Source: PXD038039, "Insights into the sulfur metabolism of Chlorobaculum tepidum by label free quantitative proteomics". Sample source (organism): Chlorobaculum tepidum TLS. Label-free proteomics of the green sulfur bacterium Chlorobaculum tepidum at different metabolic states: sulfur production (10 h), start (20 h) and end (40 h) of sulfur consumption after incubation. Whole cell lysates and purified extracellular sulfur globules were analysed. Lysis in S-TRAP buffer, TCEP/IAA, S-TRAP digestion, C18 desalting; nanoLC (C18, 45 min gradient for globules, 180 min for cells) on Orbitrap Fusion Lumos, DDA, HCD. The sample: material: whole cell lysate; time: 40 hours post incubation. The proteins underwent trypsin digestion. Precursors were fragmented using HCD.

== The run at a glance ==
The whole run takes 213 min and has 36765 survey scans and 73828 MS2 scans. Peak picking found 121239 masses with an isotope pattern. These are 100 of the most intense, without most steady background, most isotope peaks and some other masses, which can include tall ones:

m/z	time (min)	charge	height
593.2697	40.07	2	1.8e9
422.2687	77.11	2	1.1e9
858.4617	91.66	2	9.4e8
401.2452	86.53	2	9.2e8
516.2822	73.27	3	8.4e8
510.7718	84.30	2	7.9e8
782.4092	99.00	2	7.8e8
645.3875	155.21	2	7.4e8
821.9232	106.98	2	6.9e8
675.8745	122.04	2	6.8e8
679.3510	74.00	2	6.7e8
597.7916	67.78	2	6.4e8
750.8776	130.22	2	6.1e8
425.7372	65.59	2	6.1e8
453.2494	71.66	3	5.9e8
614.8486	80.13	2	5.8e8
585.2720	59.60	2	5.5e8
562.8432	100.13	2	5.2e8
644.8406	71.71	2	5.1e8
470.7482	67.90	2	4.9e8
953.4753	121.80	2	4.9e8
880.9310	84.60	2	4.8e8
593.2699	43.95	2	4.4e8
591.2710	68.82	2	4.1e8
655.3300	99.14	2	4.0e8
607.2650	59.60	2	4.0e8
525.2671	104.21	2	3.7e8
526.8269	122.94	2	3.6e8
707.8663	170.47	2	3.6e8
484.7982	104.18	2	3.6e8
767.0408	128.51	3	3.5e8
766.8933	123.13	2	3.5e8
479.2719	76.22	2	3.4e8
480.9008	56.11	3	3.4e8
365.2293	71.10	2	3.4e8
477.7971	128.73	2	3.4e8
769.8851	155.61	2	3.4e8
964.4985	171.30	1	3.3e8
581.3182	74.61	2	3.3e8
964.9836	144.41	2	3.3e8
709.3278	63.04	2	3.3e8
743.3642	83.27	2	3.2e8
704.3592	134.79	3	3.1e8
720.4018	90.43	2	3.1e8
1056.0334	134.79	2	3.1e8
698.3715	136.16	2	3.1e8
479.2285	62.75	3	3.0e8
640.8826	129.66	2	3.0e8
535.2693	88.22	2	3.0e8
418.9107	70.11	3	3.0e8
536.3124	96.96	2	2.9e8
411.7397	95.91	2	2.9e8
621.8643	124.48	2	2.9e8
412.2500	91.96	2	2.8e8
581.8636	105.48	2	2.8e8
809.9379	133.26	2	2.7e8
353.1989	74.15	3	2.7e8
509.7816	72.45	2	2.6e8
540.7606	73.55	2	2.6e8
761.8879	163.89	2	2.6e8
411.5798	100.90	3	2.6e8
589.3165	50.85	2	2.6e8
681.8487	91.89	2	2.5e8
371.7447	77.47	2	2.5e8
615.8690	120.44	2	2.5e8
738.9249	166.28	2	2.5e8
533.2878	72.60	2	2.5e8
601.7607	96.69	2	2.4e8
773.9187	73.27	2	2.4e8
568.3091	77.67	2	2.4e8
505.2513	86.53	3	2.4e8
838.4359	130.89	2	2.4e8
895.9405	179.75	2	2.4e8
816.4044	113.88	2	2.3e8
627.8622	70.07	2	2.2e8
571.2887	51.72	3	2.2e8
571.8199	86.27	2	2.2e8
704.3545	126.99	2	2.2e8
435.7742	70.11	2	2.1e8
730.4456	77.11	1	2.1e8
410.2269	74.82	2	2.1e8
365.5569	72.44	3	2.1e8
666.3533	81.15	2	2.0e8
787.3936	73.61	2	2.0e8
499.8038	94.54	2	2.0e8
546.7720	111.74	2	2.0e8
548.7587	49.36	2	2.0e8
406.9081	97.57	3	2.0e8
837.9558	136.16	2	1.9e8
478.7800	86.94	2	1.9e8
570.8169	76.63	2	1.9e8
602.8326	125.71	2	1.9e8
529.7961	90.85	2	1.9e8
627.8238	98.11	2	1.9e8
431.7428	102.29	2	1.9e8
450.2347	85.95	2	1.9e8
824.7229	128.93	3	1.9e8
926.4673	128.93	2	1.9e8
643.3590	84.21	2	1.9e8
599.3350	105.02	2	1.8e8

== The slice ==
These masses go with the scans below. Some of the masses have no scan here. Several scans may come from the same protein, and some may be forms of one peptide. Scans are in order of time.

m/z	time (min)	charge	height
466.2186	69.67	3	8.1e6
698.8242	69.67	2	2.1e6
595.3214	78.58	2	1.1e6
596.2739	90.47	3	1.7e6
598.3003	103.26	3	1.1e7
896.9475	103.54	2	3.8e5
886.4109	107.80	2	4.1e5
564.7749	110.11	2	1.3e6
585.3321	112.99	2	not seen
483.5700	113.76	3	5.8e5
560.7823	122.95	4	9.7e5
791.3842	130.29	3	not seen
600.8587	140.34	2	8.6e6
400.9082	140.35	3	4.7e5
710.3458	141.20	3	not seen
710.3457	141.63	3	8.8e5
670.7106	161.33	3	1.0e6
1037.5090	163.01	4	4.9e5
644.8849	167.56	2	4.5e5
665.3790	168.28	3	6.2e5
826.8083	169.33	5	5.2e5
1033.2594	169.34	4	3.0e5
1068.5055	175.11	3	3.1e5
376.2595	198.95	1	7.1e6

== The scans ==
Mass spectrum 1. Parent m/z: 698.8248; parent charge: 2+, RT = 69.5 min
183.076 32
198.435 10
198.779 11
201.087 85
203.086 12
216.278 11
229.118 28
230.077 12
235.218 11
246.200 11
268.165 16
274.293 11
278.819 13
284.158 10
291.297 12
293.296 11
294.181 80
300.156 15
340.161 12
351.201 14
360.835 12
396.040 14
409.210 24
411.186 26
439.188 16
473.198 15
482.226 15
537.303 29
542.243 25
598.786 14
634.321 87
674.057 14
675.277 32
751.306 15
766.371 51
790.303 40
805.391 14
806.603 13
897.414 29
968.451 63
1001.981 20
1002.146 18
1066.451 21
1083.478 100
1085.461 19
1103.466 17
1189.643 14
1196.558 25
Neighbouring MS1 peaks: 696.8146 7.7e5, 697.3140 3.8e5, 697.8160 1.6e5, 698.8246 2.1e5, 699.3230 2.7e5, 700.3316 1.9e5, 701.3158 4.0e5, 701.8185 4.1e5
Peaks accounted for: 294.181 (y2 +FK); 409.210 (y3 +D); 537.303 (y4 +K); 766.371 (y6 +ND); 897.414 (y7 +M); 968.451 (y8 +A); 1083.478 (y9 +D); 542.243 (y9++); 1196.558 (y10 +I); 598.786 (y10++); 201.087 (b2 +EA); 1103.466 (b10); 634.321 (y5-H2O); 1066.451 (y9-NH3); 183.076 (b2-H2O); 411.186 (b4-H2O); 482.226 (b5-H2O); 1085.461 (b10-H2O); 203.086 (int AM); 229.118 (int ID); 230.077 (int ND); 300.156 (int AID); 473.198 (int NDKD)
Best hit: EAIDAMNDKDFK - secure
Protein: RNA-binding protein (CT0132, Q8KG36)

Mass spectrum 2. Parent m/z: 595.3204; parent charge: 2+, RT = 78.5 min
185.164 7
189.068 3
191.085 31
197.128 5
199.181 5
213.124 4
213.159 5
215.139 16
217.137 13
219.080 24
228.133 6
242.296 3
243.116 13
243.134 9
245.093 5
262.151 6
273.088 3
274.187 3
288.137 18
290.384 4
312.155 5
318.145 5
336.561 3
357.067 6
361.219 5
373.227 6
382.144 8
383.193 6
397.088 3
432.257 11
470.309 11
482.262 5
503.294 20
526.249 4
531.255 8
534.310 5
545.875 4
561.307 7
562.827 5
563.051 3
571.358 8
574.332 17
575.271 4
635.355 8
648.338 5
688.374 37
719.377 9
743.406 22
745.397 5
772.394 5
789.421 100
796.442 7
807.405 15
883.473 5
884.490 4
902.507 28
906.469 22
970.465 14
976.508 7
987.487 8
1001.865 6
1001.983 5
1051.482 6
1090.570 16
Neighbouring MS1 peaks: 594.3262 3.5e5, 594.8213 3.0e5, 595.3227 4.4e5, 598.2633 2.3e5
Peaks accounted for: 262.151 (y2 +SR); 361.219 (y3 +V); 432.257 (y4 +A); 503.294 (y5 +A); 574.332 (y6 +A); 688.374 (y7 +N); 789.421 (y8 +T); 902.507 (y9 +I); 1090.570 (y11 +GM); 288.137 (b3 +VGM); 772.394 (y8-NH3); 884.490 (y9-H2O)
Best hit: VGMITNAAAVSR - secure
Protein: DUF1343 domain-containing protein (CT0970, Q8KDS5)
Likely co-fragmented peptide: M[Oxidation]AYGDTIM[Oxidation]VR (2+, m/z 594.77): 219.080 (b2); 274.187 (y2); 382.144 (b3); 534.310 (y4); 635.355 (y5); 807.405 (y7); 970.465 (y8)

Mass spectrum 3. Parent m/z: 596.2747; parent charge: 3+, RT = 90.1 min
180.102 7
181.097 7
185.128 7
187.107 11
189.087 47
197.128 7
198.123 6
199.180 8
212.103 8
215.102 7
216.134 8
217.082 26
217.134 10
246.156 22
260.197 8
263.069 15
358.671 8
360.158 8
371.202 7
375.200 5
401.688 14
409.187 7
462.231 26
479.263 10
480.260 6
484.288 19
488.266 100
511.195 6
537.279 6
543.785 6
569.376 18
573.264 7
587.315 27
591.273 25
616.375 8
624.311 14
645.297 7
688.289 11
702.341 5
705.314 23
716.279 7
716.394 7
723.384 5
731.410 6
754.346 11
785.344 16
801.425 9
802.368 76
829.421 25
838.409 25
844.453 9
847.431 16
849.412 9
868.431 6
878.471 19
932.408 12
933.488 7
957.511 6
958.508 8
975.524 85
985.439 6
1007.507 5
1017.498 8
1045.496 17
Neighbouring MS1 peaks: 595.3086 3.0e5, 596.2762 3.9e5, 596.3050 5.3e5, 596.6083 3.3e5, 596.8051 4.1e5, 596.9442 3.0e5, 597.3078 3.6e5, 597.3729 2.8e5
Peaks accounted for: 246.156 (y2 +AR); 375.200 (y3 +E); 462.231 (y4 +S); 591.273 (y5 +E); 705.314 (y6 +N); 802.368 (y7 +P); 401.688 (y7++); 216.134 (b2 +SK); 624.311 (b6); 723.384 (b7 +V); 838.409 (b8 +D); 985.439 (b9 +M[Oxidation]); 573.264 (y5-H2O); 688.289 (y6-NH3); 785.344 (y7-NH3); 198.123 (b2-H2O); 409.187 (int GFGF)
Best hit: SKGFGFVDM[Oxidation]PNESEAR - secure
Protein: RNA-binding protein (CT0132, Q8KG36)

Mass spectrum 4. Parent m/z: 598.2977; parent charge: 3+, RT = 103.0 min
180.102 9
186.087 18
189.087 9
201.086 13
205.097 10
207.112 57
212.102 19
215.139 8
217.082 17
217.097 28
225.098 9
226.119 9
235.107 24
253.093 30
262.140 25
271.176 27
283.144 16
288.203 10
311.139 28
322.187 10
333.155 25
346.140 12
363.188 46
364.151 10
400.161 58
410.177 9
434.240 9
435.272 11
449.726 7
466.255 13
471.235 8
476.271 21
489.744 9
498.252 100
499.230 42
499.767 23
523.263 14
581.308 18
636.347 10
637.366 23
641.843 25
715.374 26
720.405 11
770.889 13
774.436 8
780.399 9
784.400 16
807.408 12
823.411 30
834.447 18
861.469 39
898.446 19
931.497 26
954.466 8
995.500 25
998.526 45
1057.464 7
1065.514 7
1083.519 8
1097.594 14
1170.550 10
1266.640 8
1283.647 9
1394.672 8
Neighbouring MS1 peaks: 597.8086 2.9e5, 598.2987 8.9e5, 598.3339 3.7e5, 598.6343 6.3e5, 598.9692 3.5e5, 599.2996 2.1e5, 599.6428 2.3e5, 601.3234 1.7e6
Peaks accounted for: 262.140 (y2 +DK); 363.188 (y3 +T); 476.271 (y4 +I); 774.436 (y7 +ANI); 861.469 (y8 +S); 998.526 (y9 +H); 499.767 (y9++); 1097.594 (y10 +V); 641.843 (y12++ +GQ); 715.374 (y13++ +F); 823.411 (y15++ +SE); 235.107 (b2 +FS); 364.151 (b3 +E); 770.889 (y14-H2O++); 217.097 (b2-H2O); 346.140 (b3-H2O); 207.112 (a2); 333.155 (int FGQ); 410.177 (int HSAN)
Best hit: FSEFGQVHSANIITDK - secure
Protein: RNA-binding protein (CT0132, Q8KG36)
Likely co-fragmented peptide: AEPNM[Oxidation]TTIFR (2+, m/z 598.29): 201.086 (b2); 322.187 (y2); 435.272 (y3); 637.366 (y5); 784.400 (y6); 898.446 (y7); 995.500 (y8)

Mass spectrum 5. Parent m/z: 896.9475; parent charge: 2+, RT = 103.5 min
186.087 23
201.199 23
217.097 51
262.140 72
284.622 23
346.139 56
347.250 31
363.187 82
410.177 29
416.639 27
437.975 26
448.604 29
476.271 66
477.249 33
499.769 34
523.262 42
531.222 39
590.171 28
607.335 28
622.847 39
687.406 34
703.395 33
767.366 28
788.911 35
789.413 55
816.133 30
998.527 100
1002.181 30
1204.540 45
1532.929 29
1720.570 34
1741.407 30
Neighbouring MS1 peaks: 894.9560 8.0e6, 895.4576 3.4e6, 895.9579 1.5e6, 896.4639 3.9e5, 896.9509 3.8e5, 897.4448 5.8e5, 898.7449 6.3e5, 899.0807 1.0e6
The same neutral mass as scan 4, at another charge. Recurring here: scan 4's y2, y3, y4, y9 and y9++.
Peaks accounted for: 262.140 (y2 +DK); 363.187 (y3 +T); 476.271 (y4 +I); 703.395 (y6 +NI); 998.527 (y9 +HSA); 499.769 (y9++); 1204.540 (b11); 217.097 (b2-H2O); 346.139 (b3-H2O); 186.087 (int GQ); 410.177 (int HSAN)
Best hit: FSEFGQVHSANIITDK - probable
Protein: RNA-binding protein (CT0132, Q8KG36)

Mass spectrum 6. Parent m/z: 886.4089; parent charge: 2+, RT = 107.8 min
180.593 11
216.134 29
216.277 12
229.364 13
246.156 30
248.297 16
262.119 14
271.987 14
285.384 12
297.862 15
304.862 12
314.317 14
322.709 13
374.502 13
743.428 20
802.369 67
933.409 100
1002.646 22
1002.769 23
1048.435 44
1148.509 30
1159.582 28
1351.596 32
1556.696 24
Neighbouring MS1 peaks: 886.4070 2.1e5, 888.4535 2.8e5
Peaks accounted for: 246.156 (y2 +AR); 802.369 (y7); 933.409 (y8 +M); 1048.435 (y9 +D); 1351.596 (y12 +GFV); 216.134 (b2 +SK); 262.119 (int GFG)
Best hit: SKGFGFVDMPNESEAR as its M+1 isotope - probable
Protein: RNA-binding protein (CT0132, Q8KG36)

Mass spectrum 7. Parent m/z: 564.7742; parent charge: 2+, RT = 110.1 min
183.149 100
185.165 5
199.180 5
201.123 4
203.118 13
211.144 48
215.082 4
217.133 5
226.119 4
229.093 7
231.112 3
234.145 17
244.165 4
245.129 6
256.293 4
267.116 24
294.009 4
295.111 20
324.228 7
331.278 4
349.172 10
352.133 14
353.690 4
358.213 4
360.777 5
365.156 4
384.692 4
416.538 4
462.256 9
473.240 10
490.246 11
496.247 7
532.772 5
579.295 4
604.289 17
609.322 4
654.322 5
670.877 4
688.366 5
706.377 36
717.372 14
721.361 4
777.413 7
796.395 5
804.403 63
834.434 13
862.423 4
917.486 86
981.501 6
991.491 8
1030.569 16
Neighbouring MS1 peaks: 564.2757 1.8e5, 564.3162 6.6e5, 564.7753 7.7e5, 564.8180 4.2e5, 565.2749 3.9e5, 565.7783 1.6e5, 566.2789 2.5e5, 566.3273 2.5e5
Peaks accounted for: 234.145 (y2 +SK); 349.172 (y3 +D); 462.256 (y4 +I); 609.322 (y5 +F); 706.377 (y6 +P); 353.690 (y6++); 777.413 (y7 +A); 834.434 (y8 +G); 981.501 (y9 +F); 295.111 (b2 +M[Oxidation]F); 352.133 (b3 +G); 688.366 (y6-H2O); 231.112 (b2-CH4SO); 267.116 (a2); 532.772 (precursor-CH4SO++); 226.119 (int GAP); 358.213 (int PFI); 473.240 (int PFID)
Best hit: M[Oxidation]FGAPFIDSK - secure
Protein: DUF1343 domain-containing protein (CT0970, Q8KDS5)

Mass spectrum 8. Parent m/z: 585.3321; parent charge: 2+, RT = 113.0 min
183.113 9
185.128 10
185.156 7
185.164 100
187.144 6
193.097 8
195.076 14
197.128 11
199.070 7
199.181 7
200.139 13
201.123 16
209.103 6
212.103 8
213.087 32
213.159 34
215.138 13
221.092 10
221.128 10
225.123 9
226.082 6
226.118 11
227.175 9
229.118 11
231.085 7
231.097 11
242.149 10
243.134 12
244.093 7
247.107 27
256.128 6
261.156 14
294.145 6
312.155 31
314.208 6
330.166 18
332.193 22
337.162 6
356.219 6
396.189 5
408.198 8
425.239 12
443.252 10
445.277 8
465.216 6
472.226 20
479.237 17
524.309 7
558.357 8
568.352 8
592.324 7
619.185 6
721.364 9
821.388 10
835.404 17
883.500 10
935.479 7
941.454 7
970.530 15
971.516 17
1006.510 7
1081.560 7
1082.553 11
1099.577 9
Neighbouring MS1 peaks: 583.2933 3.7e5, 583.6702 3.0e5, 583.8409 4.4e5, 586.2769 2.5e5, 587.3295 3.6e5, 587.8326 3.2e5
Peaks accounted for: -
Best hit: no reliable match

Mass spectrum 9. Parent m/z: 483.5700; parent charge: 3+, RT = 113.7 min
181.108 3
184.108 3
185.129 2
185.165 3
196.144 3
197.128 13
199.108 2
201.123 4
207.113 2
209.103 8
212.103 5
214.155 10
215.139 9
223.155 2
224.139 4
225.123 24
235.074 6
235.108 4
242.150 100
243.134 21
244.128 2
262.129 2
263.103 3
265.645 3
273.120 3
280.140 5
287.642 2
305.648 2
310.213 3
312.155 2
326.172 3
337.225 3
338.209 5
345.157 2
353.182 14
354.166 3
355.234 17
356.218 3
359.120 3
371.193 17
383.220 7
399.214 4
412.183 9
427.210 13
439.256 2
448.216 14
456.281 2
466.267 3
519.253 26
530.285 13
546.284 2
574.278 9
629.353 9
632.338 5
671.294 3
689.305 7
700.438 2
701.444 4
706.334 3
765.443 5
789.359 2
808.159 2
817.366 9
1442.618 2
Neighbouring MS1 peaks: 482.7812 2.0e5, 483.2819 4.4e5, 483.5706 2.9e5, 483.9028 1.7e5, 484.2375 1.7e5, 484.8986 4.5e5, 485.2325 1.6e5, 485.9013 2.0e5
Peaks accounted for: 448.216 (y4); 519.253 (y5 +A); 632.338 (y6 +L); 209.103 (b2 +HA); 280.140 (b3 +A); 427.210 (b4 +F); 574.278 (b5 +F); 287.642 (b5++); 689.305 (b6 +D); 345.157 (b6++); 817.366 (b7 +Q); 273.120 (y2-NH3); 262.129 (b3-H2O); 671.294 (b6-H2O); 181.108 (a2); 399.214 (a4); 546.284 (a5); 242.150 (int LAG)
Best hit: HAAFFDQLAGTDR - secure
Protein: DUF1343 domain-containing protein (CT0970, Q8KDS5)

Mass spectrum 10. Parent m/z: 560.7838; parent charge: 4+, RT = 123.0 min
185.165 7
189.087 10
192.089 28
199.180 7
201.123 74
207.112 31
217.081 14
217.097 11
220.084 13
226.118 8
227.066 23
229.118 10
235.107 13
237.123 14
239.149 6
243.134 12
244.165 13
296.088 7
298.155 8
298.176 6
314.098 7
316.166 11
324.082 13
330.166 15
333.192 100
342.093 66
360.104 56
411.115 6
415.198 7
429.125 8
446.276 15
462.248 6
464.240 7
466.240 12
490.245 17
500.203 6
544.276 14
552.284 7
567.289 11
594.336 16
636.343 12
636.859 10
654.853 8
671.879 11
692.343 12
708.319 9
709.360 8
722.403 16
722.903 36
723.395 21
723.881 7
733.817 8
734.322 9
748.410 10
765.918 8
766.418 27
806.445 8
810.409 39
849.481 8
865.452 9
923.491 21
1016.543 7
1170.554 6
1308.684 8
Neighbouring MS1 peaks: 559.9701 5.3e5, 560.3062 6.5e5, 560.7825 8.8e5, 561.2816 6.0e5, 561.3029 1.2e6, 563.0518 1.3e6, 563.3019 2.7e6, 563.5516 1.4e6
Relative to scan 5, this peptide measures about 447.23 Da heavier. Moved by the same mass: scan 5's y2 to 709.360 (y6 here), y3 to 810.409 (y7 here), y4 to 923.491 (y8 here).
Peaks accounted for: 466.240 (y4); 594.336 (y5 +K); 709.360 (y6 +D); 237.123 (y6+++); 810.409 (y7 +T); 923.491 (y8 +I); 462.248 (y8++); 1308.684 (y12); 654.853 (y12++); 865.452 (y16++); 235.107 (b2 +FS); 217.097 (b2-H2O); 207.112 (a2); 330.166 (int ITD)
Best hit: FSEFGQVHSANIITDKFSGR - probable
Protein: RNA-binding protein (CT0132, Q8KG36)

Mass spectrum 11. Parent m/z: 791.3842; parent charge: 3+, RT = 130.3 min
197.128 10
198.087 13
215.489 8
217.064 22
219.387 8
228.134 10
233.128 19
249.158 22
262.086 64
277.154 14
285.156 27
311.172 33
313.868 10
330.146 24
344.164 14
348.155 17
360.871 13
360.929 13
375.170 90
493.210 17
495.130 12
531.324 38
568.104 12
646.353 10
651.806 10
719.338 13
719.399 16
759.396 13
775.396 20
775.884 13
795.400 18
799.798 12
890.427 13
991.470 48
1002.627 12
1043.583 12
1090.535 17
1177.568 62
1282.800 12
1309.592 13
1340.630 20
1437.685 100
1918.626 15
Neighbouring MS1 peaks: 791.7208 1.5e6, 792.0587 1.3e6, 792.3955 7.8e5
Peaks accounted for: 531.324 (y4); 646.353 (y5 +D); 775.396 (y6 +E); 890.427 (y7 +D); 991.470 (y8 +T); 1090.535 (y9 +V); 1177.568 (y10 +S); 1340.630 (y11 +Y); 1437.685 (y12 +P); 775.884 (y13++ +L); 262.086 (b2 +M[Oxidation]N); 375.170 (b3 +I); 198.087 (b2-CH4SO); 311.172 (b3-CH4SO); 228.134 (int NI); 249.158 (int IY-CO); 277.154 (int IY); 285.156 (int IGN); 330.146 (int PYS-H2O); 348.155 (int PYS)
Best hit: M[Oxidation]NIYIGNLPYSVTDEDLRDK - secure
Protein: RNA-binding protein (CT0132, Q8KG36)

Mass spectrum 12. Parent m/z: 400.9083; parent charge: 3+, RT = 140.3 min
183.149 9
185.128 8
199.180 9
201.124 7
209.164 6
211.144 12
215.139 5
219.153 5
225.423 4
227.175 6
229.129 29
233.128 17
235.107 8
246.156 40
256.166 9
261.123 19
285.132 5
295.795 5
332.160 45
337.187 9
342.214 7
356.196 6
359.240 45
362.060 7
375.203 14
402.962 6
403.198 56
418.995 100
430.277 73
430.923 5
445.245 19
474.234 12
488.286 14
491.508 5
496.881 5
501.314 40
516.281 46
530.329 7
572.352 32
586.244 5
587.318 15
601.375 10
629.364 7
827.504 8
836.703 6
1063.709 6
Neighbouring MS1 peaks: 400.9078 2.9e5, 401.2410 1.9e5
Peaks accounted for: 246.156 (y2 +AR); 359.240 (y3 +I); 430.277 (y4 +A); 501.314 (y5 +A); 572.352 (y6 +A); 827.504 (y9 +AAI); 211.144 (b2 +IP); 445.245 (b4 +YA); 516.281 (b5 +A); 629.364 (b6 +I); 229.129 (y2-NH3); 342.214 (y3-NH3); 356.196 (b3-H2O); 183.149 (a2); 488.286 (a5); 601.375 (a6); 185.128 (int AI); 233.128 (int PY-CO); 235.107 (int YA); 256.166 (int AAI); 261.123 (int PY); 332.160 (int PYA); 403.198 (int PYAA); 587.318 (int PYAAIA)
Best hit: IPYAAIAAAIAR - secure
Protein: CRISPR-associated protein, CT1973 family (CT1973, Q8KB25)

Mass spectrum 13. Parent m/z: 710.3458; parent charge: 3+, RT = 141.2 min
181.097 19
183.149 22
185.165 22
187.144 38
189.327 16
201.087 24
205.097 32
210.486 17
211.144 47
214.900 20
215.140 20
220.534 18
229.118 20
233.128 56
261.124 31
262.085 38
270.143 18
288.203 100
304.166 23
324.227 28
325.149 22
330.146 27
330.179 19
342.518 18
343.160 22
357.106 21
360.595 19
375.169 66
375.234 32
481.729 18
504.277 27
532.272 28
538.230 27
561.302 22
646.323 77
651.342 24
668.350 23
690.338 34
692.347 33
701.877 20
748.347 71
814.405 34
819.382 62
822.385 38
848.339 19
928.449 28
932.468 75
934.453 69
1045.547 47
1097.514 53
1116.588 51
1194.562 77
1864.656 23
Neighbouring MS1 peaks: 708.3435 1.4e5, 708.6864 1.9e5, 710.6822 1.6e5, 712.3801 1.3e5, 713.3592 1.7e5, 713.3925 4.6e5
Against scan 11, the neutral mass is about 243.12 Da lighter. Shared peaks include scan 11's b2 and b3. Shifted by that mass: scan 11's y4 to 288.203 (y2 here), y6 to 532.272 (y4 here), y8 to 748.347 (y6 here), y10 to 934.453 (y8 here), y11 to 1097.514 (y9 here).
Peaks accounted for: 288.203 (y2 +LR); 532.272 (y4 +ED); 748.347 (y6 +TD); 934.453 (y8 +SV); 1097.514 (y9 +Y); 1194.562 (y10 +P); 262.085 (b2 +M[Oxidation]N); 375.169 (b3 +I); 538.230 (b4 +Y); 822.385 (b7 +IGN)
Best hit: M[Oxidation]NIYIGNLPYSVTDEDLR - secure
Protein: RNA-binding protein (CT0132, Q8KG36)

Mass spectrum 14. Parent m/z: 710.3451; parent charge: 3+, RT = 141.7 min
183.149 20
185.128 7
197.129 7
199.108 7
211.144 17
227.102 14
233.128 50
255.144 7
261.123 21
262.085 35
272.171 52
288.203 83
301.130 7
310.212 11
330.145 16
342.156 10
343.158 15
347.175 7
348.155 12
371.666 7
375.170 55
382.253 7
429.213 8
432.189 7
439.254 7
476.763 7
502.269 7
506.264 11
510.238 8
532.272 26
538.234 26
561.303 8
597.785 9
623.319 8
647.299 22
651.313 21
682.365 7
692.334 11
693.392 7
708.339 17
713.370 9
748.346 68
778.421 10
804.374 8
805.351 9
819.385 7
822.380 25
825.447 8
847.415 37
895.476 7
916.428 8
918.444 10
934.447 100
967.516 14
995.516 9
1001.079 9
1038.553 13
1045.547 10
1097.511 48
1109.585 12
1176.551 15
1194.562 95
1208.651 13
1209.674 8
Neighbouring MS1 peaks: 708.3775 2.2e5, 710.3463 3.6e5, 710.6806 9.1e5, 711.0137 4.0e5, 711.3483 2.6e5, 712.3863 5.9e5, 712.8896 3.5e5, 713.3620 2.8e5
Same precursor as scan 13. Shared peaks include that scan's b4, b7, y2, y4, y6, y8, y9 and y10.
Peaks accounted for: 288.203 (y2 +LR); 532.272 (y4 +ED); 647.299 (y5 +D); 748.346 (y6 +T); 847.415 (y7 +V); 934.447 (y8 +S); 1097.511 (y9 +Y); 1194.562 (y10 +P); 597.785 (y10++); 262.085 (b2 +M[Oxidation]N); 375.170 (b3 +I); 538.234 (b4 +Y); 651.313 (b5 +I); 708.339 (b6 +G); 822.380 (b7 +N); 916.428 (y8-H2O); 1176.551 (y10-H2O); 804.374 (b7-H2O); 805.351 (b7-NH3); 918.444 (b8-NH3); 347.175 (a3); 510.238 (a4); 623.319 (a5); 183.149 (int LP-CO); 211.144 (int LP); 233.128 (int PY-CO); 261.123 (int PY); 330.145 (int PYS-H2O); 348.155 (int PYS)
Best hit: M[Oxidation]NIYIGNLPYSVTDEDLR - secure
Protein: RNA-binding protein (CT0132, Q8KG36)

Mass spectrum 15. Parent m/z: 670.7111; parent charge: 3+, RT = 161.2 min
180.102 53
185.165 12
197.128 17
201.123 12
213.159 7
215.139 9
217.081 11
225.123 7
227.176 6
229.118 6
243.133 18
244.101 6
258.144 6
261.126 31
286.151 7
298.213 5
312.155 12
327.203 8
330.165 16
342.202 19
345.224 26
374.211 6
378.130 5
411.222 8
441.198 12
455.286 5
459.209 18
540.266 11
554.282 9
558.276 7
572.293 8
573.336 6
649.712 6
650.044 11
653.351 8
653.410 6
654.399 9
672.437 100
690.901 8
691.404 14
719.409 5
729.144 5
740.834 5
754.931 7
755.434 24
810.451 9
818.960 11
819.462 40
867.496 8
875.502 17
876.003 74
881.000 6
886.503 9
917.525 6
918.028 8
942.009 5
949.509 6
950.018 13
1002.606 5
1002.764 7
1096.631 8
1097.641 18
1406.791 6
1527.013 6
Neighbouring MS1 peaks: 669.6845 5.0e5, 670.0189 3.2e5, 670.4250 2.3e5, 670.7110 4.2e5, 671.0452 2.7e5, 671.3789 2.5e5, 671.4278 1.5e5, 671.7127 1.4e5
Peaks accounted for: 345.224 (y3 +AVR); 573.336 (y5 +LD); 886.503 (y8 +AEI); 1096.631 (y10 +PI); 690.901 (y12++ +QR); 754.931 (y13++ +Q); 818.960 (y14++ +Q); 875.502 (y15++ +I); 261.126 (b2 +LM[Oxidation]); 374.211 (b3 +I); 810.451 (y14-NH3++); 197.128 (b2-CH4SO)
Best hit: LM[Oxidation]IQQQRPIAEILDAVR - secure
Protein: DUF1343 domain-containing protein (CT0970, Q8KDS5)

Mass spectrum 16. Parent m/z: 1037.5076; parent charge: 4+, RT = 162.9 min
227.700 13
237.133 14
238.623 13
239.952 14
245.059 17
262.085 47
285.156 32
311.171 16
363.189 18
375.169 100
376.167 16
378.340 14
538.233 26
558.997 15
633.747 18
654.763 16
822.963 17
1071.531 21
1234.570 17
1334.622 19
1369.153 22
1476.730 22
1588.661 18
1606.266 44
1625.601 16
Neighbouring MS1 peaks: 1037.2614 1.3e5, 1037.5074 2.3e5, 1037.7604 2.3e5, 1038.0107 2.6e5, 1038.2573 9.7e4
Peaks accounted for: 363.189 (y3 +TDK); 1606.266 (y28++); 262.085 (b2 +M[Oxidation]N); 375.169 (b3 +I); 538.233 (b4 +Y); 245.059 (b2-NH3); 311.171 (b3-CH4SO); 237.133 (int VH); 285.156 (int IGN)
Best hit: M[Oxidation]NIYIGNLPYSVTDEDLRDKFSEFGQVHSANIITDK as its M+1 isotope - uncertain; M[Oxidation]NIYIGN[Deamidated]LPYSVTDEDLRDKFSEFGQVHSANIITDK - outside chance
Deamidation and a 13C precursor both add about 1 Da.
Protein: RNA-binding protein (CT0132, Q8KG36), if the peptide is right

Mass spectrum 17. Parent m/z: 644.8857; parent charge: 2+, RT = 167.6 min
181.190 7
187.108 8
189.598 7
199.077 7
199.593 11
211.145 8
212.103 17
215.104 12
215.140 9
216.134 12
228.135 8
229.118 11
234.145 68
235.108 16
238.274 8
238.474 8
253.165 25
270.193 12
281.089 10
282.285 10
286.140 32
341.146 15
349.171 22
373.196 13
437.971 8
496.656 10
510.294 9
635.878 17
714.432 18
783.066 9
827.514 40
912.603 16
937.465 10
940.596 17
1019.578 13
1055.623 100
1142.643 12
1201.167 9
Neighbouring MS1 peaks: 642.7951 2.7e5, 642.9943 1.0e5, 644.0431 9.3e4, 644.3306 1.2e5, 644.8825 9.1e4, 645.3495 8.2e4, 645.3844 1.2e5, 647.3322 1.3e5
Peaks accounted for: 234.145 (y2 +SK); 349.171 (y3 +D); 1019.578 (y9); 510.294 (y9++); 270.193 (b2 +LR); 714.432 (b6); 827.514 (b7 +L); 940.596 (b8 +I); 1055.623 (b9 +D); 216.134 (y2-H2O); 253.165 (b2-NH3); 912.603 (a8); 635.878 (precursor-H2O++); 211.145 (int PL); 229.118 (int ID); 235.108 (int FS)
Best hit: LRPLFSLIDSK - secure
Protein: CRISPR-associated protein, CT1973 family (CT1973, Q8KB25)

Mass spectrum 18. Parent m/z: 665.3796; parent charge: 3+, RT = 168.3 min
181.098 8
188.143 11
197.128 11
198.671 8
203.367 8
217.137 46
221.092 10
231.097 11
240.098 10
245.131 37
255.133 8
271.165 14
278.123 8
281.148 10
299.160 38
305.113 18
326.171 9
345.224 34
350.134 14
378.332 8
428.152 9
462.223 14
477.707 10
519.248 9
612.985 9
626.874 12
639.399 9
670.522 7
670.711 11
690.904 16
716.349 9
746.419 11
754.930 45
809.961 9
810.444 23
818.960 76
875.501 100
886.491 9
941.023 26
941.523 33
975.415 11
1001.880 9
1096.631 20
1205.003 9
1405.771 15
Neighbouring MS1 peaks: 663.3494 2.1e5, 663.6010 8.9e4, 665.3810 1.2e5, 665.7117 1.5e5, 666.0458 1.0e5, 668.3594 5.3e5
Against scan 15, the neutral mass is about 15.99 Da lighter. The peaks in common include that scan's y3, y8, y10, y12++, y13++, y14++ and y15++. Moved by the same mass: scan 15's b2 to 245.131.
Peaks accounted for: 345.224 (y3 +AVR); 886.491 (y8); 1096.631 (y10 +PI); 626.874 (y11++ +R); 690.904 (y12++ +Q); 754.930 (y13++ +Q); 818.960 (y14++ +Q); 875.501 (y15++ +I); 941.023 (y16++ +M); 245.131 (b2 +LM); 746.419 (y13-NH3++); 809.961 (y14-H2O++); 810.444 (y14-NH3++); 217.137 (a2); 941.523 (y16++ M+1)
Best hit: LMIQQQRPIAEILDAVR - secure
Protein: DUF1343 domain-containing protein (CT0970, Q8KDS5)

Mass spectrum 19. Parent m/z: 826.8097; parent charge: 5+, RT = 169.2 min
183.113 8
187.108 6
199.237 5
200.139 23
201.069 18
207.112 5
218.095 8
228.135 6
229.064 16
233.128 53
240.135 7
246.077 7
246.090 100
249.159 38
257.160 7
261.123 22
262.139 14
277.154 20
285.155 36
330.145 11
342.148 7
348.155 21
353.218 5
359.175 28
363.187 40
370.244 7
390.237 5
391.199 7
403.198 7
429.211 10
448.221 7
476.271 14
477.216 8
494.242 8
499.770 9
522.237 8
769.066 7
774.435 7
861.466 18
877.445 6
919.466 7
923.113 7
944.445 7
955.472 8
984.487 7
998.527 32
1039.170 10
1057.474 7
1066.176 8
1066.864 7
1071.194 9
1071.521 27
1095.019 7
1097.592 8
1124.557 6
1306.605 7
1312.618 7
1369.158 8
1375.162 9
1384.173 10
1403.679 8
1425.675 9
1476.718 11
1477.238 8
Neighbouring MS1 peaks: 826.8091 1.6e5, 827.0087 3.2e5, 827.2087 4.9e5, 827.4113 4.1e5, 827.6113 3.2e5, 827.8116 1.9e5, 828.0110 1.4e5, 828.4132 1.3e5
Compared with scan 5, the neutral mass is about 2337.13 Da heavier. The peaks in common include scan 5's y2, y3, y4, y9 and y9++.
Peaks accounted for: 262.139 (y2 +DK); 363.187 (y3 +T); 476.271 (y4 +I); 774.435 (y7 +ANI); 861.466 (y8 +S); 998.527 (y9 +H); 499.770 (y9++); 1097.592 (y10 +V); 769.066 (y20+++); 955.472 (y25+++); 984.487 (y26+++ +S); 1071.194 (y28+++ +PY); 246.090 (b2 +MN); 359.175 (b3 +I); 522.237 (b4 +Y); 919.466 (b8); 229.064 (b2-NH3); 342.148 (b3-NH3); 218.095 (a2); 494.242 (a4); 285.155 (int IGN); 330.145 (int PYS-H2O); 348.155 (int PYS); 390.237 (int IYI); 391.199 (int NIY); 448.221 (int YIGN); 1071.521 (y28+++ M+1)
Best hit: MNIYIGNLPYSVTDEDLRDKFSEFGQVHSANIITDK - probable
Protein: RNA-binding protein (CT0132, Q8KG36)

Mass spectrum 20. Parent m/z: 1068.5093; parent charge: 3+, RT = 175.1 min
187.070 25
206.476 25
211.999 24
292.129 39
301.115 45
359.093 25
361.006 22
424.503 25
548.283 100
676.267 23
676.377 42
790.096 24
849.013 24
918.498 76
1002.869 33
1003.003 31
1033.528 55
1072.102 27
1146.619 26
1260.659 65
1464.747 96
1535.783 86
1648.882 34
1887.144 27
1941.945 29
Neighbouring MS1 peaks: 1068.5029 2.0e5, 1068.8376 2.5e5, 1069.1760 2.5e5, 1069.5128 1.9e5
Peaks accounted for: 548.283 (y4); 676.377 (y5 +K); 918.498 (y7 +LE); 1033.528 (y8 +D); 1146.619 (y9 +I); 1260.659 (y10 +N); 1464.747 (y12 +GF); 1535.783 (y13 +A); 1648.882 (y14 +L); 187.070 (b2 +AD); 301.115 (b3 +N); 292.129 (int YQ)
Best hit: ADNPATEYQSWEYLAGFNIDLEKPFER - probable
Protein: CRISPR-associated protein, CT1973 family (CT1973, Q8KB25)

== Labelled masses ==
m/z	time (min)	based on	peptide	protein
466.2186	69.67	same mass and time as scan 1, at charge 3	EAIDAMNDKDFK	RNA-binding protein (Q8KG36)
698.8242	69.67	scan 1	EAIDAMNDKDFK	RNA-binding protein (Q8KG36)
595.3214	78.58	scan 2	VGMITNAAAVSR	DUF1343 domain-containing protein (Q8KDS5)
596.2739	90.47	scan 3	SKGFGFVDM[Oxidation]PNESEAR	RNA-binding protein (Q8KG36)
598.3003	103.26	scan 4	FSEFGQVHSANIITDK	RNA-binding protein (Q8KG36)
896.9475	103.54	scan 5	FSEFGQVHSANIITDK	RNA-binding protein (Q8KG36)
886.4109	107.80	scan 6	SKGFGFVDMPNESEAR as its M+1 isotope	RNA-binding protein (Q8KG36)
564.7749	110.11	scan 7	M[Oxidation]FGAPFIDSK	DUF1343 domain-containing protein (Q8KDS5)
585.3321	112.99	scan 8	unassigned	-
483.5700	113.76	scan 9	HAAFFDQLAGTDR	DUF1343 domain-containing protein (Q8KDS5)
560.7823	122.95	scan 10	FSEFGQVHSANIITDKFSGR	RNA-binding protein (Q8KG36)
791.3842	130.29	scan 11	M[Oxidation]NIYIGNLPYSVTDEDLRDK	RNA-binding protein (Q8KG36)
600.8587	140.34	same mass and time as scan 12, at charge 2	IPYAAIAAAIAR	CRISPR-associated protein, CT1973 family (Q8KB25)
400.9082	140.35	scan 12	IPYAAIAAAIAR	CRISPR-associated protein, CT1973 family (Q8KB25)
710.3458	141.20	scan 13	M[Oxidation]NIYIGNLPYSVTDEDLR	RNA-binding protein (Q8KG36)
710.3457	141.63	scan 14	M[Oxidation]NIYIGNLPYSVTDEDLR	RNA-binding protein (Q8KG36)
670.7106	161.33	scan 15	LM[Oxidation]IQQQRPIAEILDAVR	DUF1343 domain-containing protein (Q8KDS5)
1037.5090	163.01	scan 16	M[Oxidation]NIYIGNLPYSVTDEDLRDKFSEFGQVHSANIITDK as its M+1 isotope (uncertain)	RNA-binding protein (Q8KG36), if the peptide is right
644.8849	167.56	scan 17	LRPLFSLIDSK	CRISPR-associated protein, CT1973 family (Q8KB25)
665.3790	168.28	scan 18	LMIQQQRPIAEILDAVR	DUF1343 domain-containing protein (Q8KDS5)
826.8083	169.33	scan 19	MNIYIGNLPYSVTDEDLRDKFSEFGQVHSANIITDK	RNA-binding protein (Q8KG36)
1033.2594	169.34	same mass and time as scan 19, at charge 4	MNIYIGNLPYSVTDEDLRDKFSEFGQVHSANIITDK	RNA-binding protein (Q8KG36)
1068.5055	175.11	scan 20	ADNPATEYQSWEYLAGFNIDLEKPFER	CRISPR-associated protein, CT1973 family (Q8KB25)
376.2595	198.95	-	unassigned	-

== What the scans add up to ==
- Scans 1, 3, 4, 5, 6, 10, 11, 13, 14 and 19: 7 peptides of RNA-binding protein (CT0132, Q8KG36). These scans cover residues 1-68 of its 90 residues. Scan 16 may belong here too.
- Scans 2, 7, 9, 15 and 18: 4 peptides of DUF1343 domain-containing protein (CT0970, Q8KDS5). These scans cover residues 59-70, 288-297, 369-381 and 384-400 of its 417 residues.
- Scans 12, 17 and 20: 3 peptides of CRISPR-associated protein, CT1973 family (CT1973, Q8KB25). These scans cover residues 36-74 and 122-132 of its 178 residues.